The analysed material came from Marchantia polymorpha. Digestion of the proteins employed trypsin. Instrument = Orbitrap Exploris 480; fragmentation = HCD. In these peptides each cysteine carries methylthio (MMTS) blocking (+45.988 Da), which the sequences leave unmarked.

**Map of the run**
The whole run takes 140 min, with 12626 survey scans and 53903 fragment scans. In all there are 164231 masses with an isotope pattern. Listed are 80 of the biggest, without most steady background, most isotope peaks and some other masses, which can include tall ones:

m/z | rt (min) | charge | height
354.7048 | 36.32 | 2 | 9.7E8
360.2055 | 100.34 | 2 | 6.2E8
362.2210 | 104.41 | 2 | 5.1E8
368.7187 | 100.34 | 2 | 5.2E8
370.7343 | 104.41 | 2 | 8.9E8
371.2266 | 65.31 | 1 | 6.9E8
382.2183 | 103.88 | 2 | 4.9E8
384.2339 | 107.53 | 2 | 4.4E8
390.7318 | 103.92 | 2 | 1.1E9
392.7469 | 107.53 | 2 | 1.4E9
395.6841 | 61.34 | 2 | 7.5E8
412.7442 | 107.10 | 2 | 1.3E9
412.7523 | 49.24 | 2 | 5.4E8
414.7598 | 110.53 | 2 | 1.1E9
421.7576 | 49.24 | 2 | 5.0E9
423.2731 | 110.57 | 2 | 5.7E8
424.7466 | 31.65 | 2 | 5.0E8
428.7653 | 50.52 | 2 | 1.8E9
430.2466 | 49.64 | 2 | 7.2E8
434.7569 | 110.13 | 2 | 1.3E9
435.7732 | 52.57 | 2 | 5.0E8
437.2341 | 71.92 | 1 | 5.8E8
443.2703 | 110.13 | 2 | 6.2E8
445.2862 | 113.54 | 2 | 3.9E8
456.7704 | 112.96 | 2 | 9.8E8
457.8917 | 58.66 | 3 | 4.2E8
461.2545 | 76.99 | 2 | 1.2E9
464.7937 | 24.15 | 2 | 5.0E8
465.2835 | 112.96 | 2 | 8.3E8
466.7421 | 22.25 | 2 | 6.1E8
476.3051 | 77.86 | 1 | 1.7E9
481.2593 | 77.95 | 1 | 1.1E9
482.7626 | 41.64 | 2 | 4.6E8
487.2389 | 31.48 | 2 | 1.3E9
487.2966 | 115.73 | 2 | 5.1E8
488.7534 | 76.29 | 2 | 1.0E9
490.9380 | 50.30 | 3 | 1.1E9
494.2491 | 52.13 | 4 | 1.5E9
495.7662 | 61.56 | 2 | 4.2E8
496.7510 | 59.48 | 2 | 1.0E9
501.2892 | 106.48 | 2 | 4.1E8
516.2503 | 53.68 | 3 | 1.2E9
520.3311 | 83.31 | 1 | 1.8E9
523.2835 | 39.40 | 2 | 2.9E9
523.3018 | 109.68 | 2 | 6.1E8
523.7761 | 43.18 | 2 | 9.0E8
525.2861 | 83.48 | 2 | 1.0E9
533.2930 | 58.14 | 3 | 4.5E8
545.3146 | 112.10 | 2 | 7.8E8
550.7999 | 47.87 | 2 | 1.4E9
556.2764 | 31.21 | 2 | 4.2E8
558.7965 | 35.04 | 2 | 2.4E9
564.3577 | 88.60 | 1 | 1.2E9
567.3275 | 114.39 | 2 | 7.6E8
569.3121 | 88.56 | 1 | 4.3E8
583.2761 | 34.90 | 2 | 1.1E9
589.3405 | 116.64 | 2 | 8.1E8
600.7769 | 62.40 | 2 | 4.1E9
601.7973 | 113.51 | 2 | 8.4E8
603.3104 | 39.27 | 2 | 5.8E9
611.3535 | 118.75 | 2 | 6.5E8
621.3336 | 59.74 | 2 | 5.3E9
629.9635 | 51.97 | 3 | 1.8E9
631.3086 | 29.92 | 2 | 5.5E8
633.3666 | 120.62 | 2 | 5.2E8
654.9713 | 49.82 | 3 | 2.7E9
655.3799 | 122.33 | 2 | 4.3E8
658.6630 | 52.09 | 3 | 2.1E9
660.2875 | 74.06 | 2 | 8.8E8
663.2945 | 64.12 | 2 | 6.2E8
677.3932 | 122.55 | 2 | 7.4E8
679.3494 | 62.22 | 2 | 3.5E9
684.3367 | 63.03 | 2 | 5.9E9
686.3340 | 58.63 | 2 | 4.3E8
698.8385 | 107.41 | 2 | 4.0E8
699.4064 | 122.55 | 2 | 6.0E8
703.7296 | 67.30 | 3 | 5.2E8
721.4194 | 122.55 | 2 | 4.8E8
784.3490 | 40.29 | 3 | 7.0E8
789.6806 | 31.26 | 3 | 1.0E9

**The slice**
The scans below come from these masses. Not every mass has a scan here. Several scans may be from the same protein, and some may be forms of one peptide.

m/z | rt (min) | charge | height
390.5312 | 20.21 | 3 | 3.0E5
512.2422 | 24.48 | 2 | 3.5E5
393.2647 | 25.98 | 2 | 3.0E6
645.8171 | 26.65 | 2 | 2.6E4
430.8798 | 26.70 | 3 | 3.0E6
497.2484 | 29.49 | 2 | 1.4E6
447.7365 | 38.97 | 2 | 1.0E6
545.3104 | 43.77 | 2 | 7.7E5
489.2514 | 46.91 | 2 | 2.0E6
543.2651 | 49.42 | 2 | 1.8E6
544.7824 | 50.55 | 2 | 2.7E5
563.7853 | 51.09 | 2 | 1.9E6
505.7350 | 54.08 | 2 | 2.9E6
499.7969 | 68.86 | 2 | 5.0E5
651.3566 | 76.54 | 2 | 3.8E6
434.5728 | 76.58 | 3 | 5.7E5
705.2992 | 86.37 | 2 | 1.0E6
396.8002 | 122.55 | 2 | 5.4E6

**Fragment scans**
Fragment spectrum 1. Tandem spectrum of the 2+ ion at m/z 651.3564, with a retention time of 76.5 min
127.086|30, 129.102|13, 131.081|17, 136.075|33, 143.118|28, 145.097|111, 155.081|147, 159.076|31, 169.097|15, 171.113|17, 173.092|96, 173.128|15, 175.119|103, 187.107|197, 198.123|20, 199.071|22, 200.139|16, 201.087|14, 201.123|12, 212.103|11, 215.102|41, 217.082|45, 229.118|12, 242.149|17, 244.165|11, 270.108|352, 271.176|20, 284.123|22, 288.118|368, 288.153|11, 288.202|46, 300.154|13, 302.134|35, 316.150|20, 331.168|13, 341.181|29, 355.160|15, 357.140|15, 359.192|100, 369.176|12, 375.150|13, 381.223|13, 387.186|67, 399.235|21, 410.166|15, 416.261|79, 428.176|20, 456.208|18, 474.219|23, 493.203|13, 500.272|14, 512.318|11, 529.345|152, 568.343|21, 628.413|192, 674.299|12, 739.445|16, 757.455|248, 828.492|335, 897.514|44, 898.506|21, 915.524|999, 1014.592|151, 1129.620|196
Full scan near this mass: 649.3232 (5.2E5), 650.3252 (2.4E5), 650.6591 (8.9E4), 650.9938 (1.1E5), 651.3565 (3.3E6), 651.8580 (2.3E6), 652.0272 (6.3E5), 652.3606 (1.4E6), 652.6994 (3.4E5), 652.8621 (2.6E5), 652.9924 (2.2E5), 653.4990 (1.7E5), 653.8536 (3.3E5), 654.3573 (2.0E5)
What each peak is: 175.119 [y1 +R]; 288.202 [y2 +I]; 416.261 [y3 +Q]; 529.345 [y4 +L]; 628.413 [y5 +V]; 757.455 [y6 +E]; 828.492 [y7 +A]; 915.524 [y8 +S]; 1014.592 [y9 +V]; 1129.620 [y10 +D]; 173.092 [b2 +AT]; 288.118 [b3 +D]; 387.186 [b4 +V]; 474.219 [b5 +S]; 674.299 [b7 +AE]; 271.176 [y2-NH3]; 399.235 [y3-NH3]; 512.318 [y4-NH3]; 739.445 [y6-H2O]; 897.514 [y8-H2O]; 898.506 [y8-NH3]; 155.081 [b2-H2O]; 270.108 [b3-H2O]; 369.176 [b4-H2O]; 456.208 [b5-H2O]; 145.097 [a2]; 359.192 [a4]; 131.081 [internal SA-CO]; 159.076 [internal SA]; 169.097 [internal VS-H2O]; 187.107 [internal VS]; 199.071 [internal TD-H2O]; 201.087 [internal AE]; 201.123 [internal EV-CO]; 215.102 [internal DV]; 217.082 [internal TD]; 229.118 [internal EV]; 242.149 [internal LQ]; 284.123 [internal DVS-H2O]; 300.154 [internal AEV]; 302.134 [internal DVS]; 316.150 [internal TDV]
First choice: ATDVSAEVLQIR
Reliability: very high, 99%
Source protein: TRAF-type domain-containing protein (AXG93_517s1090, A0A176VLF5)

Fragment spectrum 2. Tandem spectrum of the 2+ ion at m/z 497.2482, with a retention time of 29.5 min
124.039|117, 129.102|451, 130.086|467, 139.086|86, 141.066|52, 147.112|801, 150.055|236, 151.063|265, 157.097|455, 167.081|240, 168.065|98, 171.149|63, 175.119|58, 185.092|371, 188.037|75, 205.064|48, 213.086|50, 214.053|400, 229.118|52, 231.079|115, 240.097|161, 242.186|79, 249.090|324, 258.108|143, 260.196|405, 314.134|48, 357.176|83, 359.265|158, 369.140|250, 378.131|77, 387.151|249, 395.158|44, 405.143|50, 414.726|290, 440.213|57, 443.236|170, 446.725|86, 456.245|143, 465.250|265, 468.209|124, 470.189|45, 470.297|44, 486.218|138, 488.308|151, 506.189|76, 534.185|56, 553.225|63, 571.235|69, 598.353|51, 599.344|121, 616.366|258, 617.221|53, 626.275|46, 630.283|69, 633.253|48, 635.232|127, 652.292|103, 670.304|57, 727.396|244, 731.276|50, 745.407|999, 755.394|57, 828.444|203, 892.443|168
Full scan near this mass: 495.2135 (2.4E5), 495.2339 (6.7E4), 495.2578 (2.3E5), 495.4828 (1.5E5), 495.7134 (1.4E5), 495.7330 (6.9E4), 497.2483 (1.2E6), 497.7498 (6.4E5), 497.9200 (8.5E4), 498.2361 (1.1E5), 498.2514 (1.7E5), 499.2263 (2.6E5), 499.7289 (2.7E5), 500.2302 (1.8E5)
What each peak is: 147.112 [y1 +K]; 260.196 [y2 +L]; 359.265 [y3 +V]; 488.308 [y4 +E]; 616.366 [y5 +Q]; 745.407 [y6 +E]; 892.443 [y7 +M(ox)]; 446.725 [y7²⁺]; 249.090 [b2 +TM(ox)]; 378.131 [b3 +E]; 506.189 [b4 +Q]; 635.232 [b5 +E]; 129.102 [y1-H2O]; 130.086 [y1-NH3]; 242.186 [y2-H2O]; 470.297 [y4-H2O]; 598.353 [y5-H2O]; 599.344 [y5-NH3]; 727.396 [y6-H2O]; 828.444 [y7-CH4SO]; 414.726 [y7-CH4SO²⁺]; 185.092 [b2-CH4SO]; 231.079 [b2-H2O]; 314.134 [b3-CH4SO]; 571.235 [b5-CH4SO]; 617.221 [b5-H2O]; 670.304 [b6-CH4SO]; 465.250 [p-CH4SO²⁺]; 229.118 [internal EV]; 240.097 [internal EQ-H2O]; 258.108 [internal EQ]; 357.176 [internal QEV]; 369.140 [internal EQE-H2O]; 387.151 [internal EQE]; 405.143 [internal M(ox)EQ]; 486.218 [internal EQEV]; 534.185 [internal M(ox)EQE]
First choice: TM(ox)EQEVLK
Reliability: very high, 99%
Source protein: TRAF-type domain-containing protein (AXG93_517s1090, A0A176VLF5)

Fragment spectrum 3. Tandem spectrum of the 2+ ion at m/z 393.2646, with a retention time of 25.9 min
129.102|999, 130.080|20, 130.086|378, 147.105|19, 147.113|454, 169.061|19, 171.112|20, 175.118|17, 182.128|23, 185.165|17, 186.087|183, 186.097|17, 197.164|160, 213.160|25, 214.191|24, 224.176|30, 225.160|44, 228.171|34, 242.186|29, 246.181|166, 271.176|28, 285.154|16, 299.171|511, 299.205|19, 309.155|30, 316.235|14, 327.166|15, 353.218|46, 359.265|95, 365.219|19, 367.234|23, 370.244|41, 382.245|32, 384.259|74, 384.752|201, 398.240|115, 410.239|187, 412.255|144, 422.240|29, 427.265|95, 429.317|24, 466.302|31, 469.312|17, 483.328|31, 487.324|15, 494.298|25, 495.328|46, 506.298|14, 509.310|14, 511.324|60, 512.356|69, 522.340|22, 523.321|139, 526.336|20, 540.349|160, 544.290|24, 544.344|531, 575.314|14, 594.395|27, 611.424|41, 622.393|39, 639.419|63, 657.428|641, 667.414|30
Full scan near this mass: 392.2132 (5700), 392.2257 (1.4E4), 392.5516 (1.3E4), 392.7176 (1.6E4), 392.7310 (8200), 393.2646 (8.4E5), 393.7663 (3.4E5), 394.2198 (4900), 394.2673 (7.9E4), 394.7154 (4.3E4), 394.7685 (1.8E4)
What each peak is: 147.113 [y1 +K]; 246.181 [y2 +V]; 359.265 [y3 +L]; 487.324 [y4 +Q]; 544.344 [y5 +G]; 657.428 [y6 +L]; 242.186 [b2 +KL]; 299.205 [b3 +G]; 427.265 [b4 +Q]; 540.349 [b5 +L]; 639.419 [b6 +V]; 129.102 [y1-H2O]; 130.086 [y1-NH3]; 228.171 [y2-H2O]; 469.312 [y4-H2O]; 224.176 [b2-H2O]; 225.160 [b2-NH3]; 410.239 [b4-NH3]; 522.340 [b5-H2O]; 523.321 [b5-NH3]; 622.393 [b6-NH3]; 214.191 [a2]; 512.356 [a5]; 611.424 [a6]; 384.259 [p-H2O²⁺]; 384.752 [p-NH3²⁺]; 171.112 [internal LG]; 185.165 [internal LV-CO]; 186.087 [internal GQ]; 213.160 [internal LV]; 299.171 [internal LGQ]; 398.240 [internal GQLV]; 412.255 [internal LGQL]
First choice: KLGQLVK
Reliability: high, 90%

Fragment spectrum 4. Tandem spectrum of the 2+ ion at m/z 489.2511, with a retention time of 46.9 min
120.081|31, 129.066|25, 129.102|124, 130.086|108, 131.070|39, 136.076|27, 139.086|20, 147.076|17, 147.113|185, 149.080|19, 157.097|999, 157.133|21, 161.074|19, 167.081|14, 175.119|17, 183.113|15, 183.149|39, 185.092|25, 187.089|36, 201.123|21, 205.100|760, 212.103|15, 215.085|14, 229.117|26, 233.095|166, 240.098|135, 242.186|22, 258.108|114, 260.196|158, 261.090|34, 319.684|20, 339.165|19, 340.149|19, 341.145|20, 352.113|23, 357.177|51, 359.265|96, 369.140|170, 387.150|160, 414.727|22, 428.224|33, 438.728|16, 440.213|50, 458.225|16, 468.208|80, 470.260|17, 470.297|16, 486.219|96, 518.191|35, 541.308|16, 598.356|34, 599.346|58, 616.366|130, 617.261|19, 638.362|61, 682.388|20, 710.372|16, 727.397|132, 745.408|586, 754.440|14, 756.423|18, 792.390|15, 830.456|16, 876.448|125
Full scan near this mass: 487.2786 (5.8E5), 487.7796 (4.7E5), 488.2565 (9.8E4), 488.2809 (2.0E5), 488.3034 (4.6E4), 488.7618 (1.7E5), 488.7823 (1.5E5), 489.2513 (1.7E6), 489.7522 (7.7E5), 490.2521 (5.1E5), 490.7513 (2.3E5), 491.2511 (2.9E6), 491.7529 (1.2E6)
Against scan 2, this peptide measures about 15.99 Da lighter. Shared peaks include scan 2's y1, y2, y3, y5 and y6. Moved by the same mass, divided by the ion's charge: scan 2's b2 to 233.095, y7 to 876.448, y7²⁺ to 438.728.
What each peak is: 147.113 [y1 +K]; 260.196 [y2 +L]; 359.265 [y3 +V]; 616.366 [y5 +QE]; 745.408 [y6 +E]; 876.448 [y7 +M]; 438.728 [y7²⁺]; 233.095 [b2 +TM]; 129.102 [y1-H2O]; 130.086 [y1-NH3]; 242.186 [y2-H2O]; 470.297 [y4-H2O]; 598.356 [y5-H2O]; 727.397 [y6-H2O]; 215.085 [b2-H2O]; 205.100 [a2]; 201.123 [internal EV-CO]; 229.117 [internal EV]; 240.098 [internal EQ-H2O]; 258.108 [internal EQ]; 261.090 [internal ME]; 339.165 [internal QEV-H2O]; 357.177 [internal QEV]; 369.140 [internal EQE-H2O]; 387.150 [internal EQE]; 470.260 [internal QEVL]; 486.219 [internal EQEV]; 518.191 [internal MEQE]
First choice: TMEQEVLK
Reliability: very high, 99%
Source protein: TRAF-type domain-containing protein (AXG93_517s1090, A0A176VLF5)

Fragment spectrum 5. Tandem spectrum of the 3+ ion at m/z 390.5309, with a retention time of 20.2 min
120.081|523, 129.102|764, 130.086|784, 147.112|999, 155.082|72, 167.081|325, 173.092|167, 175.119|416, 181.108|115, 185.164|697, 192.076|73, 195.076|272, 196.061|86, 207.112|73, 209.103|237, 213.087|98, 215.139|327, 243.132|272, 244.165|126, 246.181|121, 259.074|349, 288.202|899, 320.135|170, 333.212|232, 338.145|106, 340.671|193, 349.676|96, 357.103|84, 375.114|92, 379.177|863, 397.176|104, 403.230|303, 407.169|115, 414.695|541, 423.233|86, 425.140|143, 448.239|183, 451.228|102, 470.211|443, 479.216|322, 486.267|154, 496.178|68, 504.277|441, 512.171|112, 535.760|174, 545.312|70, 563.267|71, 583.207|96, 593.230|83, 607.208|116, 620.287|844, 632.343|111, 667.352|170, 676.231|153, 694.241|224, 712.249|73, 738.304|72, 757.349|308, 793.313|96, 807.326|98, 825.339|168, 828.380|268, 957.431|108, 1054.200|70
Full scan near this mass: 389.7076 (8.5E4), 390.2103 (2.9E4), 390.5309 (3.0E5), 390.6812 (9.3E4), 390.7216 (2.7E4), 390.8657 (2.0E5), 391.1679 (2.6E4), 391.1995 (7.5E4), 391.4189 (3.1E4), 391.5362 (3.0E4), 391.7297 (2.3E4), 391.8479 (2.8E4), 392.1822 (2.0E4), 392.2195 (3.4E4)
What each peak is: 147.112 [y1 +K]; 246.181 [y2 +V]; 333.212 [y3 +S]; 448.239 [y4 +D]; 563.267 [y5 +D]; 620.287 [y6 +G]; 757.349 [y7 +H]; 379.177 [y7²⁺]; 828.380 [y8 +A]; 414.695 [y8²⁺]; 957.431 [y9 +E]; 479.216 [y9²⁺]; 535.760 [y10²⁺ +I]; 129.102 [y1-H2O]; 130.086 [y1-NH3]; 470.211 [y9-H2O²⁺]; 185.164 [a2]; 181.108 [internal AH-CO]; 209.103 [internal AH]; 215.139 [internal IE-CO]; 243.132 [internal IE]; 320.135 [internal EAH-H2O]; 338.145 [internal EAH]; 375.114 [internal GDDS]; 425.140 [internal HGDD]; 451.228 [internal IEAH]
First choice: VIEAHGDDSVK
Reliability: very high, 99%
Source protein: Cysteine proteinase inhibitor (AXG93_1713s1030, A0A176VSA5)

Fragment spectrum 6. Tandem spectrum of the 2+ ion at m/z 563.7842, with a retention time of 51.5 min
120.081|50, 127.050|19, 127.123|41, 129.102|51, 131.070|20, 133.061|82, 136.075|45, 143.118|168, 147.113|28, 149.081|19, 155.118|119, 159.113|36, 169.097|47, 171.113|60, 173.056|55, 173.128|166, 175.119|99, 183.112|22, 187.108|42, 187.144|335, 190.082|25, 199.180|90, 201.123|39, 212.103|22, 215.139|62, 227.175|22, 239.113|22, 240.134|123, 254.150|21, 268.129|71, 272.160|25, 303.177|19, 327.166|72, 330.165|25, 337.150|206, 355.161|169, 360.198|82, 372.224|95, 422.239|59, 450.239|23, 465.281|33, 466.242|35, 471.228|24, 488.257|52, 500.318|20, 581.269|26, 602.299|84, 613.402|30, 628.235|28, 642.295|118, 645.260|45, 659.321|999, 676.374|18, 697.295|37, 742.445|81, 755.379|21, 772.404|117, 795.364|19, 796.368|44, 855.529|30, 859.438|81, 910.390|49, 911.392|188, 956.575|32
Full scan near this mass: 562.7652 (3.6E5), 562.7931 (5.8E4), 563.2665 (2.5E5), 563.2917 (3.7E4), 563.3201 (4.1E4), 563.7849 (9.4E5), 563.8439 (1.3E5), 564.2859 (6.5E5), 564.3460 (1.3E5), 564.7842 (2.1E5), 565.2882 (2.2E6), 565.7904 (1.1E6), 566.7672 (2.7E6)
What each peak is: 175.119 [y1 +R]; 303.177 [y2 +Q]; 360.198 [y3 +G]; 488.257 [y4 +Q]; 602.299 [y5 +N]; 659.321 [y6 +G]; 330.165 [y6²⁺]; 772.404 [y7 +I]; 859.438 [y8 +S]; 268.129 [b3 +(pyro)-QGV]; 355.161 [b4 +S]; 471.228 [y4-NH3]; 642.295 [y6-NH3]; 755.379 [y7-NH3]; 337.150 [b4-H2O]; 450.239 [b5-H2O]; 240.134 [a3]; 327.166 [a4]; 143.118 [internal IG-CO]; 159.113 [internal VS-CO]; 169.097 [internal VS-H2O]; 171.113 [internal IG]; 173.128 [internal SI-CO]; 183.112 [internal SI-H2O]; 187.108 [internal VS]; 201.123 [internal SI]
First choice: (pyro)-QGVSIGNQGQR
Reliability: very high, 99%
Source protein: TRAF-type domain-containing protein (AXG93_517s1090, A0A176VLF5)
Looks chimeric with: TIDVDDYQR, 2+, precursor 562.76. Ions: 215.139 [b2]; 466.242 [y3]; 581.269 [y4]; 795.364 [y6]; 910.390 [y7]

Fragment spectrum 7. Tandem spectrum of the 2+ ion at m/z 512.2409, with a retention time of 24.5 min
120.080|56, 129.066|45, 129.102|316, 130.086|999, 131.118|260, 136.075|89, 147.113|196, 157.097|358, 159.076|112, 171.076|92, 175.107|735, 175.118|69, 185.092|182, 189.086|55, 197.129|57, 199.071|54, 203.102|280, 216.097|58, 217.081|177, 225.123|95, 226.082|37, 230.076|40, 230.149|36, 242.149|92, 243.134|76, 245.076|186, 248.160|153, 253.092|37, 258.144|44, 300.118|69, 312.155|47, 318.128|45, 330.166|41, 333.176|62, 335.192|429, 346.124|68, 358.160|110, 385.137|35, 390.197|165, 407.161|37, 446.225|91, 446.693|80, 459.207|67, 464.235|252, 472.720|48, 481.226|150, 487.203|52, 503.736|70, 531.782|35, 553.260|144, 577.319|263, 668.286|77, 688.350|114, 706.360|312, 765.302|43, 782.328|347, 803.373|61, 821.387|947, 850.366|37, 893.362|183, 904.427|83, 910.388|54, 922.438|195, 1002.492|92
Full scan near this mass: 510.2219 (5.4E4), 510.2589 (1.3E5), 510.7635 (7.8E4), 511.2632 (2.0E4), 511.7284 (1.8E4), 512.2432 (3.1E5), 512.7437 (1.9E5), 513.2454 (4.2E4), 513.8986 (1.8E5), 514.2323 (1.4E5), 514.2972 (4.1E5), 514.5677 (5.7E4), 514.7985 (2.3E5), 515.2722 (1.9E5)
What each peak is: 147.113 [y1 +K]; 248.160 [y2 +T]; 335.192 [y3 +S]; 464.235 [y4 +E]; 577.319 [y5 +L]; 706.360 [y6 +E]; 821.387 [y7 +D]; 922.438 [y8 +T]; 203.102 [b2 +TT]; 318.128 [b3 +D]; 129.102 [y1-H2O]; 130.086 [y1-NH3]; 230.149 [y2-H2O]; 446.225 [y4-H2O]; 688.350 [y6-H2O]; 803.373 [y7-H2O]; 904.427 [y8-H2O]; 185.092 [b2-H2O]; 300.118 [b3-H2O]; 175.107 [a2]; 503.736 [p-NH3²⁺]; 171.076 [internal ST-H2O]; 189.086 [internal ST]; 199.071 [internal TD-H2O]; 217.081 [internal TD]; 225.123 [internal EL-H2O]; 243.134 [internal EL]; 245.076 [internal DE]; 312.155 [internal LES-H2O]; 330.166 [internal LES]; 346.124 [internal TDE]; 358.160 [internal DEL]; 459.207 [internal TDEL]; 487.203 [internal DELE]
First choice: TTDELESTK
Reliability: high, 90%
Source protein: Kinesin motor domain-containing protein (Mp_3g11030, A0AAF6AZK1)

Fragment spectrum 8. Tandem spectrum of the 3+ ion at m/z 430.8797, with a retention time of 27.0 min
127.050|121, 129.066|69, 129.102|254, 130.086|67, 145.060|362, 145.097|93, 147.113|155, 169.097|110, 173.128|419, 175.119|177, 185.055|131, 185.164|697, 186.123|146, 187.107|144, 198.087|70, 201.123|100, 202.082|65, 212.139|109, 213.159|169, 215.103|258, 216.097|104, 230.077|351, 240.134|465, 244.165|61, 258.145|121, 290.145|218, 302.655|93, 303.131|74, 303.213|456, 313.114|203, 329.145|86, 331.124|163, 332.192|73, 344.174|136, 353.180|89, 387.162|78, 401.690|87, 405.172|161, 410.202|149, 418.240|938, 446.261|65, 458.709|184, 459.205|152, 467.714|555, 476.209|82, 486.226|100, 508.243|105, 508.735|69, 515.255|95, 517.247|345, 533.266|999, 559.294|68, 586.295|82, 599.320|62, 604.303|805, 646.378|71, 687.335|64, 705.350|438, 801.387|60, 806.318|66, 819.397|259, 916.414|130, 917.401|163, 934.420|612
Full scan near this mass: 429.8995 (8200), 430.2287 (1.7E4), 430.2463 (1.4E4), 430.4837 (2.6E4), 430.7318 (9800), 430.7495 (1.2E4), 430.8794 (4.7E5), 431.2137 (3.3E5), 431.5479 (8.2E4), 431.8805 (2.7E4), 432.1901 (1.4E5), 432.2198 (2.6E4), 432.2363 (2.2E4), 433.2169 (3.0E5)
What each peak is: 175.119 [y1 +R]; 303.213 [y2 +K]; 604.303 [y5 +N(deam)DA]; 302.655 [y5²⁺]; 705.350 [y6 +T]; 353.180 [y6²⁺]; 687.335 [b8]; 586.295 [y5-H2O]; 344.174 [y6-H2O²⁺]
First choice: AVASEGATN(deam)DAKR
Reliability: high, 85%
Other contenders: AVSAEGATN(deam)DAKR [very low, 5%]
Source protein: Pantothenate kinase 2 (Mp_3g24740, A0AAF6B4G1)

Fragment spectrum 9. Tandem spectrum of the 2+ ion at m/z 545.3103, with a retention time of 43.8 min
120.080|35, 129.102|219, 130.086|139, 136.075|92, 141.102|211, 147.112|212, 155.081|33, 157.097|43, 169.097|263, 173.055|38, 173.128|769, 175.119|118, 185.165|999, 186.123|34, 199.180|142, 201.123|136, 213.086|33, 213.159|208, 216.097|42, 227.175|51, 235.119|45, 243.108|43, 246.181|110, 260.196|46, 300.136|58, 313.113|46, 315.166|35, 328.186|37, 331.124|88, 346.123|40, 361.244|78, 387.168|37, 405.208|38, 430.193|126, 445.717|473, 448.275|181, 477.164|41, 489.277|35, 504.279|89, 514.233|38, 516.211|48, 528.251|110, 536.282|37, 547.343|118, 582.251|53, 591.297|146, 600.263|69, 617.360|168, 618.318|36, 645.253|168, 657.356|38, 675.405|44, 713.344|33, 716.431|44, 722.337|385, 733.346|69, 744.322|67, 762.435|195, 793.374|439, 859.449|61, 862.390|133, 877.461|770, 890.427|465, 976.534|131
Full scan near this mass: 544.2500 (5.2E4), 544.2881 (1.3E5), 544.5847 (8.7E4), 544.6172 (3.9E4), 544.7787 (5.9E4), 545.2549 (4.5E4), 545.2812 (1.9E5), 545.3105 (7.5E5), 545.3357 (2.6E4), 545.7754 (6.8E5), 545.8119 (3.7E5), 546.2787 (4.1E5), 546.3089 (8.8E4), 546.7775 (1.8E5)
What each peak is: 147.112 [y1 +K]; 260.196 [y2 +I]; 361.244 [y3 +T]; 448.275 [y4 +S]; 547.343 [y5 +V]; 675.405 [y6 +Q]; 762.435 [y7 +S]; 877.461 [y8 +D]; 976.534 [y9 +V]; 213.159 [b2 +LV]; 328.186 [b3 +D]; 129.102 [y1-H2O]; 130.086 [y1-NH3]; 859.449 [y8-H2O]; 185.165 [a2]; 313.113 [internal DSQ-H2O]; 315.166 [internal SQV]; 331.124 [internal DSQ]; 430.193 [internal VDSQ]
First choice: LVDSQVSTIK
Reliability: very high, 99%
Source protein: Kinesin motor domain-containing protein (Mp_3g11030, A0AAF6AZK1)

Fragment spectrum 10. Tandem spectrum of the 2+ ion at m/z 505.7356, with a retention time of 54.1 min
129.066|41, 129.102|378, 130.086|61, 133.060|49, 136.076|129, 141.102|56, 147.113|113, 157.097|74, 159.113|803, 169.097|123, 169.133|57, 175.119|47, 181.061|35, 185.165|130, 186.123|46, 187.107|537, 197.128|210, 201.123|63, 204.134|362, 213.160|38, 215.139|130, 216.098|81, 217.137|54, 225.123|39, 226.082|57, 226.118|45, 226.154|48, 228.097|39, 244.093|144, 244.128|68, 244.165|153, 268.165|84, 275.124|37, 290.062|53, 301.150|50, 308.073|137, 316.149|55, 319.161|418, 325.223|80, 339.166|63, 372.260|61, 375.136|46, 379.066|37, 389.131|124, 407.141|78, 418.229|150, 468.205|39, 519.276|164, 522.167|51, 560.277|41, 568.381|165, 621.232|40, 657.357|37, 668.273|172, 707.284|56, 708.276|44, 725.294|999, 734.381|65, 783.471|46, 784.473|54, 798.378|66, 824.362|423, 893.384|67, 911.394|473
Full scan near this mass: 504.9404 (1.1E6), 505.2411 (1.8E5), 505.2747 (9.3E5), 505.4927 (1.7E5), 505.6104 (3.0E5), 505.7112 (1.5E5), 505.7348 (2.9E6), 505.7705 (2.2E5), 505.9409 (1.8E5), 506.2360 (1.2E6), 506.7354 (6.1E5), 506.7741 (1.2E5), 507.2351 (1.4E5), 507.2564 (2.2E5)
What each peak is: 147.113 [y1 +K]; 204.134 [y2 +G]; 319.161 [y3 +D]; 418.229 [y4 +V]; 519.276 [y5 +T]; 668.273 [y6 +C]; 725.294 [y7 +G]; 824.362 [y8 +V]; 911.394 [y9 +S]; 187.107 [b2 +VS]; 129.102 [y1-H2O]; 130.086 [y1-NH3]; 186.123 [y2-H2O]; 301.150 [y3-H2O]; 707.284 [y7-H2O]; 893.384 [y9-H2O]; 169.097 [b2-H2O]; 268.165 [b3-H2O]; 159.113 [a2]; 157.097 [internal VG]; 201.123 [internal TV]; 226.118 [internal SVG-H2O]; 244.128 [internal SVG]; 290.062 [internal GCT-H2O]; 308.073 [internal GCT]; 316.149 [internal TVD]; 407.141 [internal VGCT]
First choice: VSVGCTVDGK
Reliability: very high, 99%
Source protein: Anaphase-promoting complex subunit 5 (AXG93_3960s1470, A0A176VKF9)

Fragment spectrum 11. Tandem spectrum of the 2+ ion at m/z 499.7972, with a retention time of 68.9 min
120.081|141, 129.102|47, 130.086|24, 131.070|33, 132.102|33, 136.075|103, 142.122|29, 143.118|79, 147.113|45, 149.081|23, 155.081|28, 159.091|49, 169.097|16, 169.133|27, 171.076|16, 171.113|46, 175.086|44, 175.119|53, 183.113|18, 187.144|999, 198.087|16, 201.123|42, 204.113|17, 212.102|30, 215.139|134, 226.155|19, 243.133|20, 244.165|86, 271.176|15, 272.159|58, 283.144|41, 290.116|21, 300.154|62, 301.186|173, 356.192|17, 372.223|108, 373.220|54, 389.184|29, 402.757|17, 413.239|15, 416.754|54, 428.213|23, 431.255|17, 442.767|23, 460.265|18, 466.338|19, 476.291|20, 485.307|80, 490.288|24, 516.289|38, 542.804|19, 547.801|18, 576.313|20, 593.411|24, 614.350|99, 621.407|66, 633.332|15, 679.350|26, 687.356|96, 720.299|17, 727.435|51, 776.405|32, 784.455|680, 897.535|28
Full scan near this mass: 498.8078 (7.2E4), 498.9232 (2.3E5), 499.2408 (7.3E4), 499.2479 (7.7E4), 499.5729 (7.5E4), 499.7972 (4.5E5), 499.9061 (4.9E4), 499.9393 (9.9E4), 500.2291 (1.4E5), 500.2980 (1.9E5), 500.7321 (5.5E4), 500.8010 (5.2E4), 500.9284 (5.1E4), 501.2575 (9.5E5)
What each peak is: 147.113 [y1 +K]; 244.165 [y2 +P]; 301.186 [y3 +G]; 372.223 [y4 +A]; 485.307 [y5 +I]; 614.350 [y6 +E]; 727.435 [y7 +L]; 784.455 [y8 +G]; 897.535 [y9 +L]; 215.139 [b2 +TL]; 272.159 [b3 +G]; 129.102 [y1-H2O]; 130.086 [y1-NH3]; 226.155 [y2-H2O]; 187.144 [a2]; 143.118 [internal LG-CO]; 155.081 [internal GP]; 171.113 [internal LG]; 243.133 [internal LE]; 300.154 [internal GLE]; 413.239 [internal LGLE]
First choice: TLGLEIAGPK
Reliability: very high, 99%
Source protein: MYND-type domain-containing protein (AXG93_4776s1400, A0A176VUD4)

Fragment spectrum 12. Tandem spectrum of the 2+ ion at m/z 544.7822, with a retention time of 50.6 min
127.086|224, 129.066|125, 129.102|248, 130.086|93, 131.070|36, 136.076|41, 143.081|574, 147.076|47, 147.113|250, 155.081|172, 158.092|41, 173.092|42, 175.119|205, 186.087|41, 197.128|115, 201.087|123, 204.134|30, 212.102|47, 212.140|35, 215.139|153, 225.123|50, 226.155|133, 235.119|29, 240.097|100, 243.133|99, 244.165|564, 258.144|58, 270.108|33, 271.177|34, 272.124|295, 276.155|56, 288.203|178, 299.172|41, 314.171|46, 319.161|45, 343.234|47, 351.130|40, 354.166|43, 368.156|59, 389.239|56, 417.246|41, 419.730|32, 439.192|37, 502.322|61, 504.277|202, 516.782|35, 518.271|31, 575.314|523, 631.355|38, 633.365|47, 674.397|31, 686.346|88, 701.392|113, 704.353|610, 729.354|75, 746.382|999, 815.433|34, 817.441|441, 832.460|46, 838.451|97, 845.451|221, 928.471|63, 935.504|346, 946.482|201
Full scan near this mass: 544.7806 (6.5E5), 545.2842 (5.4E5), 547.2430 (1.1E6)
What each peak is: 175.119 [y1 +R]; 288.203 [y2 +L]; 417.246 [y3 +E]; 504.277 [y4 +S]; 575.314 [y5 +A]; 704.353 [y6 +E]; 817.441 [y7 +L]; 946.482 [y8 +E]; 143.081 [b2 +AA]; 272.124 [b3 +E]; 158.092 [y1-NH3]; 271.177 [y2-NH3]; 686.346 [y6-H2O]; 928.471 [y8-H2O]; 314.171 [internal AEL]
First choice: AAELEASELR
Reliability: very high, 99%
Source protein: Kinesin motor domain-containing protein (Mp_3g11030, A0AAF6AZK1)

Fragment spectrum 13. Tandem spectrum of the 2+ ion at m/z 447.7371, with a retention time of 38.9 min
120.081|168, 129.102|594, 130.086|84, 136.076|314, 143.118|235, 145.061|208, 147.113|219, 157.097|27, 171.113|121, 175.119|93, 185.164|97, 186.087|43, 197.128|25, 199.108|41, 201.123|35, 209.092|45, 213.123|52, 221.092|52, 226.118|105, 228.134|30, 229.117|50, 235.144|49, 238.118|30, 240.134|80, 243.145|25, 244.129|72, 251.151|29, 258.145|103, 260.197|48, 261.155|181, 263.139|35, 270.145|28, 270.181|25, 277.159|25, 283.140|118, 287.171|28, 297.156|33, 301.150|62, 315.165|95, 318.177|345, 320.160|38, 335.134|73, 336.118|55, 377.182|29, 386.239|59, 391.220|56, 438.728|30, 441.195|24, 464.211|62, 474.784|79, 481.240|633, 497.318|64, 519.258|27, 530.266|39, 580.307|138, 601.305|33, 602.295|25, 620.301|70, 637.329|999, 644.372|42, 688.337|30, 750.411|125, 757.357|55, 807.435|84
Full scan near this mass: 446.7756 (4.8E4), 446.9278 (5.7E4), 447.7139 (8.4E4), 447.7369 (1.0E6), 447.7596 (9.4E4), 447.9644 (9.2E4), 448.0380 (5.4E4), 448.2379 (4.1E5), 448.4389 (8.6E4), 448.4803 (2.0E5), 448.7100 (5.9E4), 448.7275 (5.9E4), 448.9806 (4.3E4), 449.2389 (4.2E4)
What each peak is: 147.113 [y1 +K]; 261.155 [y2 +N]; 318.177 [y3 +G]; 481.240 [y4 +Y]; 580.307 [y5 +V]; 637.329 [y6 +G]; 750.411 [y7 +L]; 807.435 [y8 +G]; 145.061 [b2 +SG]; 258.145 [b3 +L]; 315.165 [b4 +G]; 129.102 [y1-H2O]; 130.086 [y1-NH3]; 243.145 [y2-H2O]; 244.129 [y2-NH3]; 301.150 [y3-NH3]; 464.211 [y4-NH3]; 620.301 [y6-NH3]; 240.134 [b3-H2O]; 297.156 [b4-H2O]; 287.171 [a4]; 438.728 [p-H2O²⁺]; 143.118 [internal GL-CO]; 157.097 [internal GV]; 171.113 [internal GL]; 221.092 [internal YG]; 228.134 [internal GLG]; 235.144 [internal VY-CO]; 263.139 [internal VY]; 270.181 [internal LGV]; 320.160 [internal GVY]; 335.134 [internal YGN]; 377.182 [internal GVYG]; 136.076 [imm(Y)]
First choice: SGLGVYGNK
Reliability: very high, 99%
Source protein: Ribosomal RNA-processing protein 7 C-terminal domain-containing protein (AXG93_509s1250, A0A176WAG6)

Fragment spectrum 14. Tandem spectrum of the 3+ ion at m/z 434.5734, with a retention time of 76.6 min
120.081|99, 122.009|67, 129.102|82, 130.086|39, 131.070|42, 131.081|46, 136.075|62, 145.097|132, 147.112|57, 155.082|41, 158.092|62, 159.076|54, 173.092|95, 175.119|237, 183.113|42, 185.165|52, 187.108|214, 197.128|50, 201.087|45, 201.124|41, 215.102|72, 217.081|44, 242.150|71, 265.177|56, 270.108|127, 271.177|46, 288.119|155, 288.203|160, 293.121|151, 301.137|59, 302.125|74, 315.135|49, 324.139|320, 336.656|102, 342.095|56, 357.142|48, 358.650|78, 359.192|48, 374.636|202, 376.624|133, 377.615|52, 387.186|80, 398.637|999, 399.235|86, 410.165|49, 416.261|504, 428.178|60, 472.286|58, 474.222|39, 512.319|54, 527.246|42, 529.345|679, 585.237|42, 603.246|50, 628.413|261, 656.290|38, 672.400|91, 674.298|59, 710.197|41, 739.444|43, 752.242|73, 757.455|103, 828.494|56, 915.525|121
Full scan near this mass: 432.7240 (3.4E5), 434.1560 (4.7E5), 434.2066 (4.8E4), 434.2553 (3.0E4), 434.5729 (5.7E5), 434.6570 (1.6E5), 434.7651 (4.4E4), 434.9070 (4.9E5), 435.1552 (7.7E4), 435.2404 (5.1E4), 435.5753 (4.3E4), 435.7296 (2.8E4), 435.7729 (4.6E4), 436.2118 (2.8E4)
The same neutral mass as scan 1, in a different charge state and at about the same time. Shared peaks include scan 1's y1, y2, y3, y4, y5, y6, y7 and y8.
What each peak is: 175.119 [y1 +R]; 288.203 [y2 +I]; 416.261 [y3 +Q]; 529.345 [y4 +L]; 265.177 [y4²⁺]; 628.413 [y5 +V]; 757.455 [y6 +E]; 828.494 [y7 +A]; 915.525 [y8 +S]; 173.092 [b2 +AT]; 288.119 [b3 +D]; 387.186 [b4 +V]; 474.222 [b5 +S]; 674.298 [b7 +AE]; 158.092 [y1-NH3]; 271.177 [y2-NH3]; 399.235 [y3-NH3]; 512.319 [y4-NH3]; 739.444 [y6-H2O]; 155.082 [b2-H2O]; 270.108 [b3-H2O]; 527.246 [b6-H2O]; 656.290 [b7-H2O]; 145.097 [a2]; 359.192 [a4]; 131.081 [internal SA-CO]; 159.076 [internal SA]; 187.108 [internal VS]; 201.087 [internal AE]; 215.102 [internal DV]; 217.081 [internal TD]; 242.150 [internal LQ]
First choice: ATDVSAEVLQIR
Reliability: very high, 99%
Source protein: TRAF-type domain-containing protein (AXG93_517s1090, A0A176VLF5)

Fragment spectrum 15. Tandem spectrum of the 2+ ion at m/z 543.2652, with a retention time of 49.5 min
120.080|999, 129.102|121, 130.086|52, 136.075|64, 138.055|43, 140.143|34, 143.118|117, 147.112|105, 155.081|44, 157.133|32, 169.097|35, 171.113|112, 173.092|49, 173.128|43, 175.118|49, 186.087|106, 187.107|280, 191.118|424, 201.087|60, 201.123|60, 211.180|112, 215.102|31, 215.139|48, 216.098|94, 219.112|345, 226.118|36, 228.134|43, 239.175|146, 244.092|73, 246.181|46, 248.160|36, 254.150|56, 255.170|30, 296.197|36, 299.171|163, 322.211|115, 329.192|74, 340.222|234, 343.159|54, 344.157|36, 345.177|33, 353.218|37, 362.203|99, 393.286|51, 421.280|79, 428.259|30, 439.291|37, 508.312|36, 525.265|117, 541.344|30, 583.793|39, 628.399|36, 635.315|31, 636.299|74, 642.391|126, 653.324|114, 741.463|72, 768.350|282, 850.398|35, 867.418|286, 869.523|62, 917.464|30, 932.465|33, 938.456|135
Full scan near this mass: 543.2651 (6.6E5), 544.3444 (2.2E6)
What each peak is: 147.112 [y1 +K]; 248.160 [y2 +T]; 362.203 [y3 +N]; 525.265 [y4 +Y]; 653.324 [y5 +Q]; 768.350 [y6 +D]; 867.418 [y7 +V]; 938.456 [y8 +A]; 219.112 [b2 +FA]; 129.102 [y1-H2O]; 130.086 [y1-NH3]; 345.177 [y3-NH3]; 635.315 [y5-H2O]; 636.299 [y5-NH3]; 850.398 [y7-NH3]; 191.118 [a2]; 143.118 [internal AV-CO]; 171.113 [internal AV]; 187.107 [internal VD-CO]; 215.102 [internal VD]; 216.098 [internal NT]; 244.092 [internal DQ]; 343.159 [internal VDQ]; 120.080 [imm(F)]; 136.075 [imm(Y)]
First choice: FAVDQYNTK
Reliability: very high, 99%
Source protein: Cysteine proteinase inhibitor (AXG93_1713s1030, A0A176VSA5)

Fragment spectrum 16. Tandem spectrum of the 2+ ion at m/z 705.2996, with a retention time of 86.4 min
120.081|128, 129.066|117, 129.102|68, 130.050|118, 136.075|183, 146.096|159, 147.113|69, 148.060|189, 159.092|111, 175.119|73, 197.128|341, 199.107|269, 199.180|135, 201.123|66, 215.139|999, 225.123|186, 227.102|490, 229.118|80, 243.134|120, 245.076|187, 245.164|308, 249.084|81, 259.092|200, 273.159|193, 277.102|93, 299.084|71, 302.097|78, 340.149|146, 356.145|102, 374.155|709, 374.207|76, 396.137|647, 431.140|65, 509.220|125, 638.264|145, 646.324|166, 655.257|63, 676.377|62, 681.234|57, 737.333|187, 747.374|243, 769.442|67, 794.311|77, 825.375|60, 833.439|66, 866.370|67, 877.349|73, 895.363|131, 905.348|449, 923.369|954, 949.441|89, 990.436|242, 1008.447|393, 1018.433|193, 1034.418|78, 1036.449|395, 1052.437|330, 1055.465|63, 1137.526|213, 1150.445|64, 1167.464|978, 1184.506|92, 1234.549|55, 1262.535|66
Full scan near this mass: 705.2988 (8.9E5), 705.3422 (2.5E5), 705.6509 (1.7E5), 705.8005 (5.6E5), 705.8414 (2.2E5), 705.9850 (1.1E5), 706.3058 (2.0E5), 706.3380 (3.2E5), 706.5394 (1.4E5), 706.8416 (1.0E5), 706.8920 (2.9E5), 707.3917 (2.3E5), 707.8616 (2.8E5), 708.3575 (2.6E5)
What each peak is: 148.060 [y1 +E]; 277.102 [y2 +E]; 374.155 [y3 +P]; 638.264 [y5 +E(na)I]; 737.333 [y6 +V]; 866.370 [y7 +E]; 1052.437 [y9 +EG]; 1167.464 [y10 +D]; 243.134 [b2 +EI]; 1036.449 [b9]; 1262.535 [b11 +PE]; 130.050 [y1-H2O]; 259.092 [y2-H2O]; 356.145 [y3-H2O]; 1034.418 [y9-H2O]; 225.123 [b2-H2O]; 340.149 [b3-H2O]; 655.257 [b6-H2O]; 905.348 [b8-H2O]; 1018.433 [b9-H2O]; 215.139 [a2]; 1008.447 [a9]; 1234.549 [a11]; 199.107 [internal PE-CO]; 201.123 [internal ID-CO]; 227.102 [internal PE]; 229.118 [internal ID]; 245.076 [internal DE]; 302.097 [internal DEG]; 431.140 [internal DEGE]
First choice: EIDEGEVEIPEE with a sodium ion in place of a proton (+21.982 Da) (unlocalised)
Reliability: high, 90%
Source protein: Anaphase-promoting complex subunit 5 (AXG93_3960s1470, A0A176VKF9)

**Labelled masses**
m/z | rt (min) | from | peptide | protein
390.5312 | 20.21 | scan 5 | VIEAHGDDSVK | Cysteine proteinase inhibitor (A0A176VSA5)
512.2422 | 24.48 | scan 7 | TTDELESTK | Kinesin motor domain-containing protein (A0AAF6AZK1)
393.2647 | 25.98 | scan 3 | KLGQLVK | -
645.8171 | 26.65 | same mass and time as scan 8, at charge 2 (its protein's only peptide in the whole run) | AVASEGATN(deam)DAKR | Pantothenate kinase 2 (A0AAF6B4G1) (rests on one peptide)
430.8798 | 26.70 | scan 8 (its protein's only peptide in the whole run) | AVASEGATN(deam)DAKR | Pantothenate kinase 2 (A0AAF6B4G1) (rests on one peptide)
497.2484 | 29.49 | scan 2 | TM(ox)EQEVLK | TRAF-type domain-containing protein (A0A176VLF5)
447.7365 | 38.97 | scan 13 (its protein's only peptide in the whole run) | SGLGVYGNK | Ribosomal RNA-processing protein 7 C-terminal domain-containing protein (A0A176WAG6) (rests on one peptide)
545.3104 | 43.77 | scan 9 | LVDSQVSTIK | Kinesin motor domain-containing protein (A0AAF6AZK1)
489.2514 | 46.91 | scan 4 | TMEQEVLK | TRAF-type domain-containing protein (A0A176VLF5)
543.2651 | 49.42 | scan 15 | FAVDQYNTK | Cysteine proteinase inhibitor (A0A176VSA5)
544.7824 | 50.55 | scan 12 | AAELEASELR | Kinesin motor domain-containing protein (A0AAF6AZK1)
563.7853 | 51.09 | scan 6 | (pyro)-QGVSIGNQGQR | TRAF-type domain-containing protein (A0A176VLF5)
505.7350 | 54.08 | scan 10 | VSVGCTVDGK | Anaphase-promoting complex subunit 5 (A0A176VKF9)
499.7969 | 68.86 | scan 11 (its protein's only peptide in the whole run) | TLGLEIAGPK | MYND-type domain-containing protein (A0A176VUD4) (rests on one peptide)
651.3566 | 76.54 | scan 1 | ATDVSAEVLQIR | TRAF-type domain-containing protein (A0A176VLF5)
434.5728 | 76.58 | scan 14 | ATDVSAEVLQIR | TRAF-type domain-containing protein (A0A176VLF5)
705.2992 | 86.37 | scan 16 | EIDEGEVEIPEE plus a sodium ion in place of a proton (+21.982 Da), site not determined | Anaphase-promoting complex subunit 5 (A0A176VKF9)
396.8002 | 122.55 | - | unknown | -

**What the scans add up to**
- Scans 1, 2, 4, 6 and 14: 3 peptides of TRAF-type domain-containing protein (AXG93_517s1090, A0A176VLF5). These scans cover residues 326-336, 371-378 and 385-396 of its 418 residues.
- Scans 5 and 15: 2 peptides of Cysteine proteinase inhibitor (AXG93_1713s1030, A0A176VSA5). These scans cover residues 216-224 and 303-313 of its 436 residues.
- Scans 7, 9 and 12: 3 peptides of Kinesin motor domain-containing protein (Mp_3g11030, A0AAF6AZK1). These scans cover residues 708-716, 874-883 and 891-900 of its 2117 residues.
- Scans 10 and 16: 2 peptides of Anaphase-promoting complex subunit 5 (AXG93_3960s1470, A0A176VKF9). These scans cover residues 1089-1098 and 1106-1117 of its 1117 residues.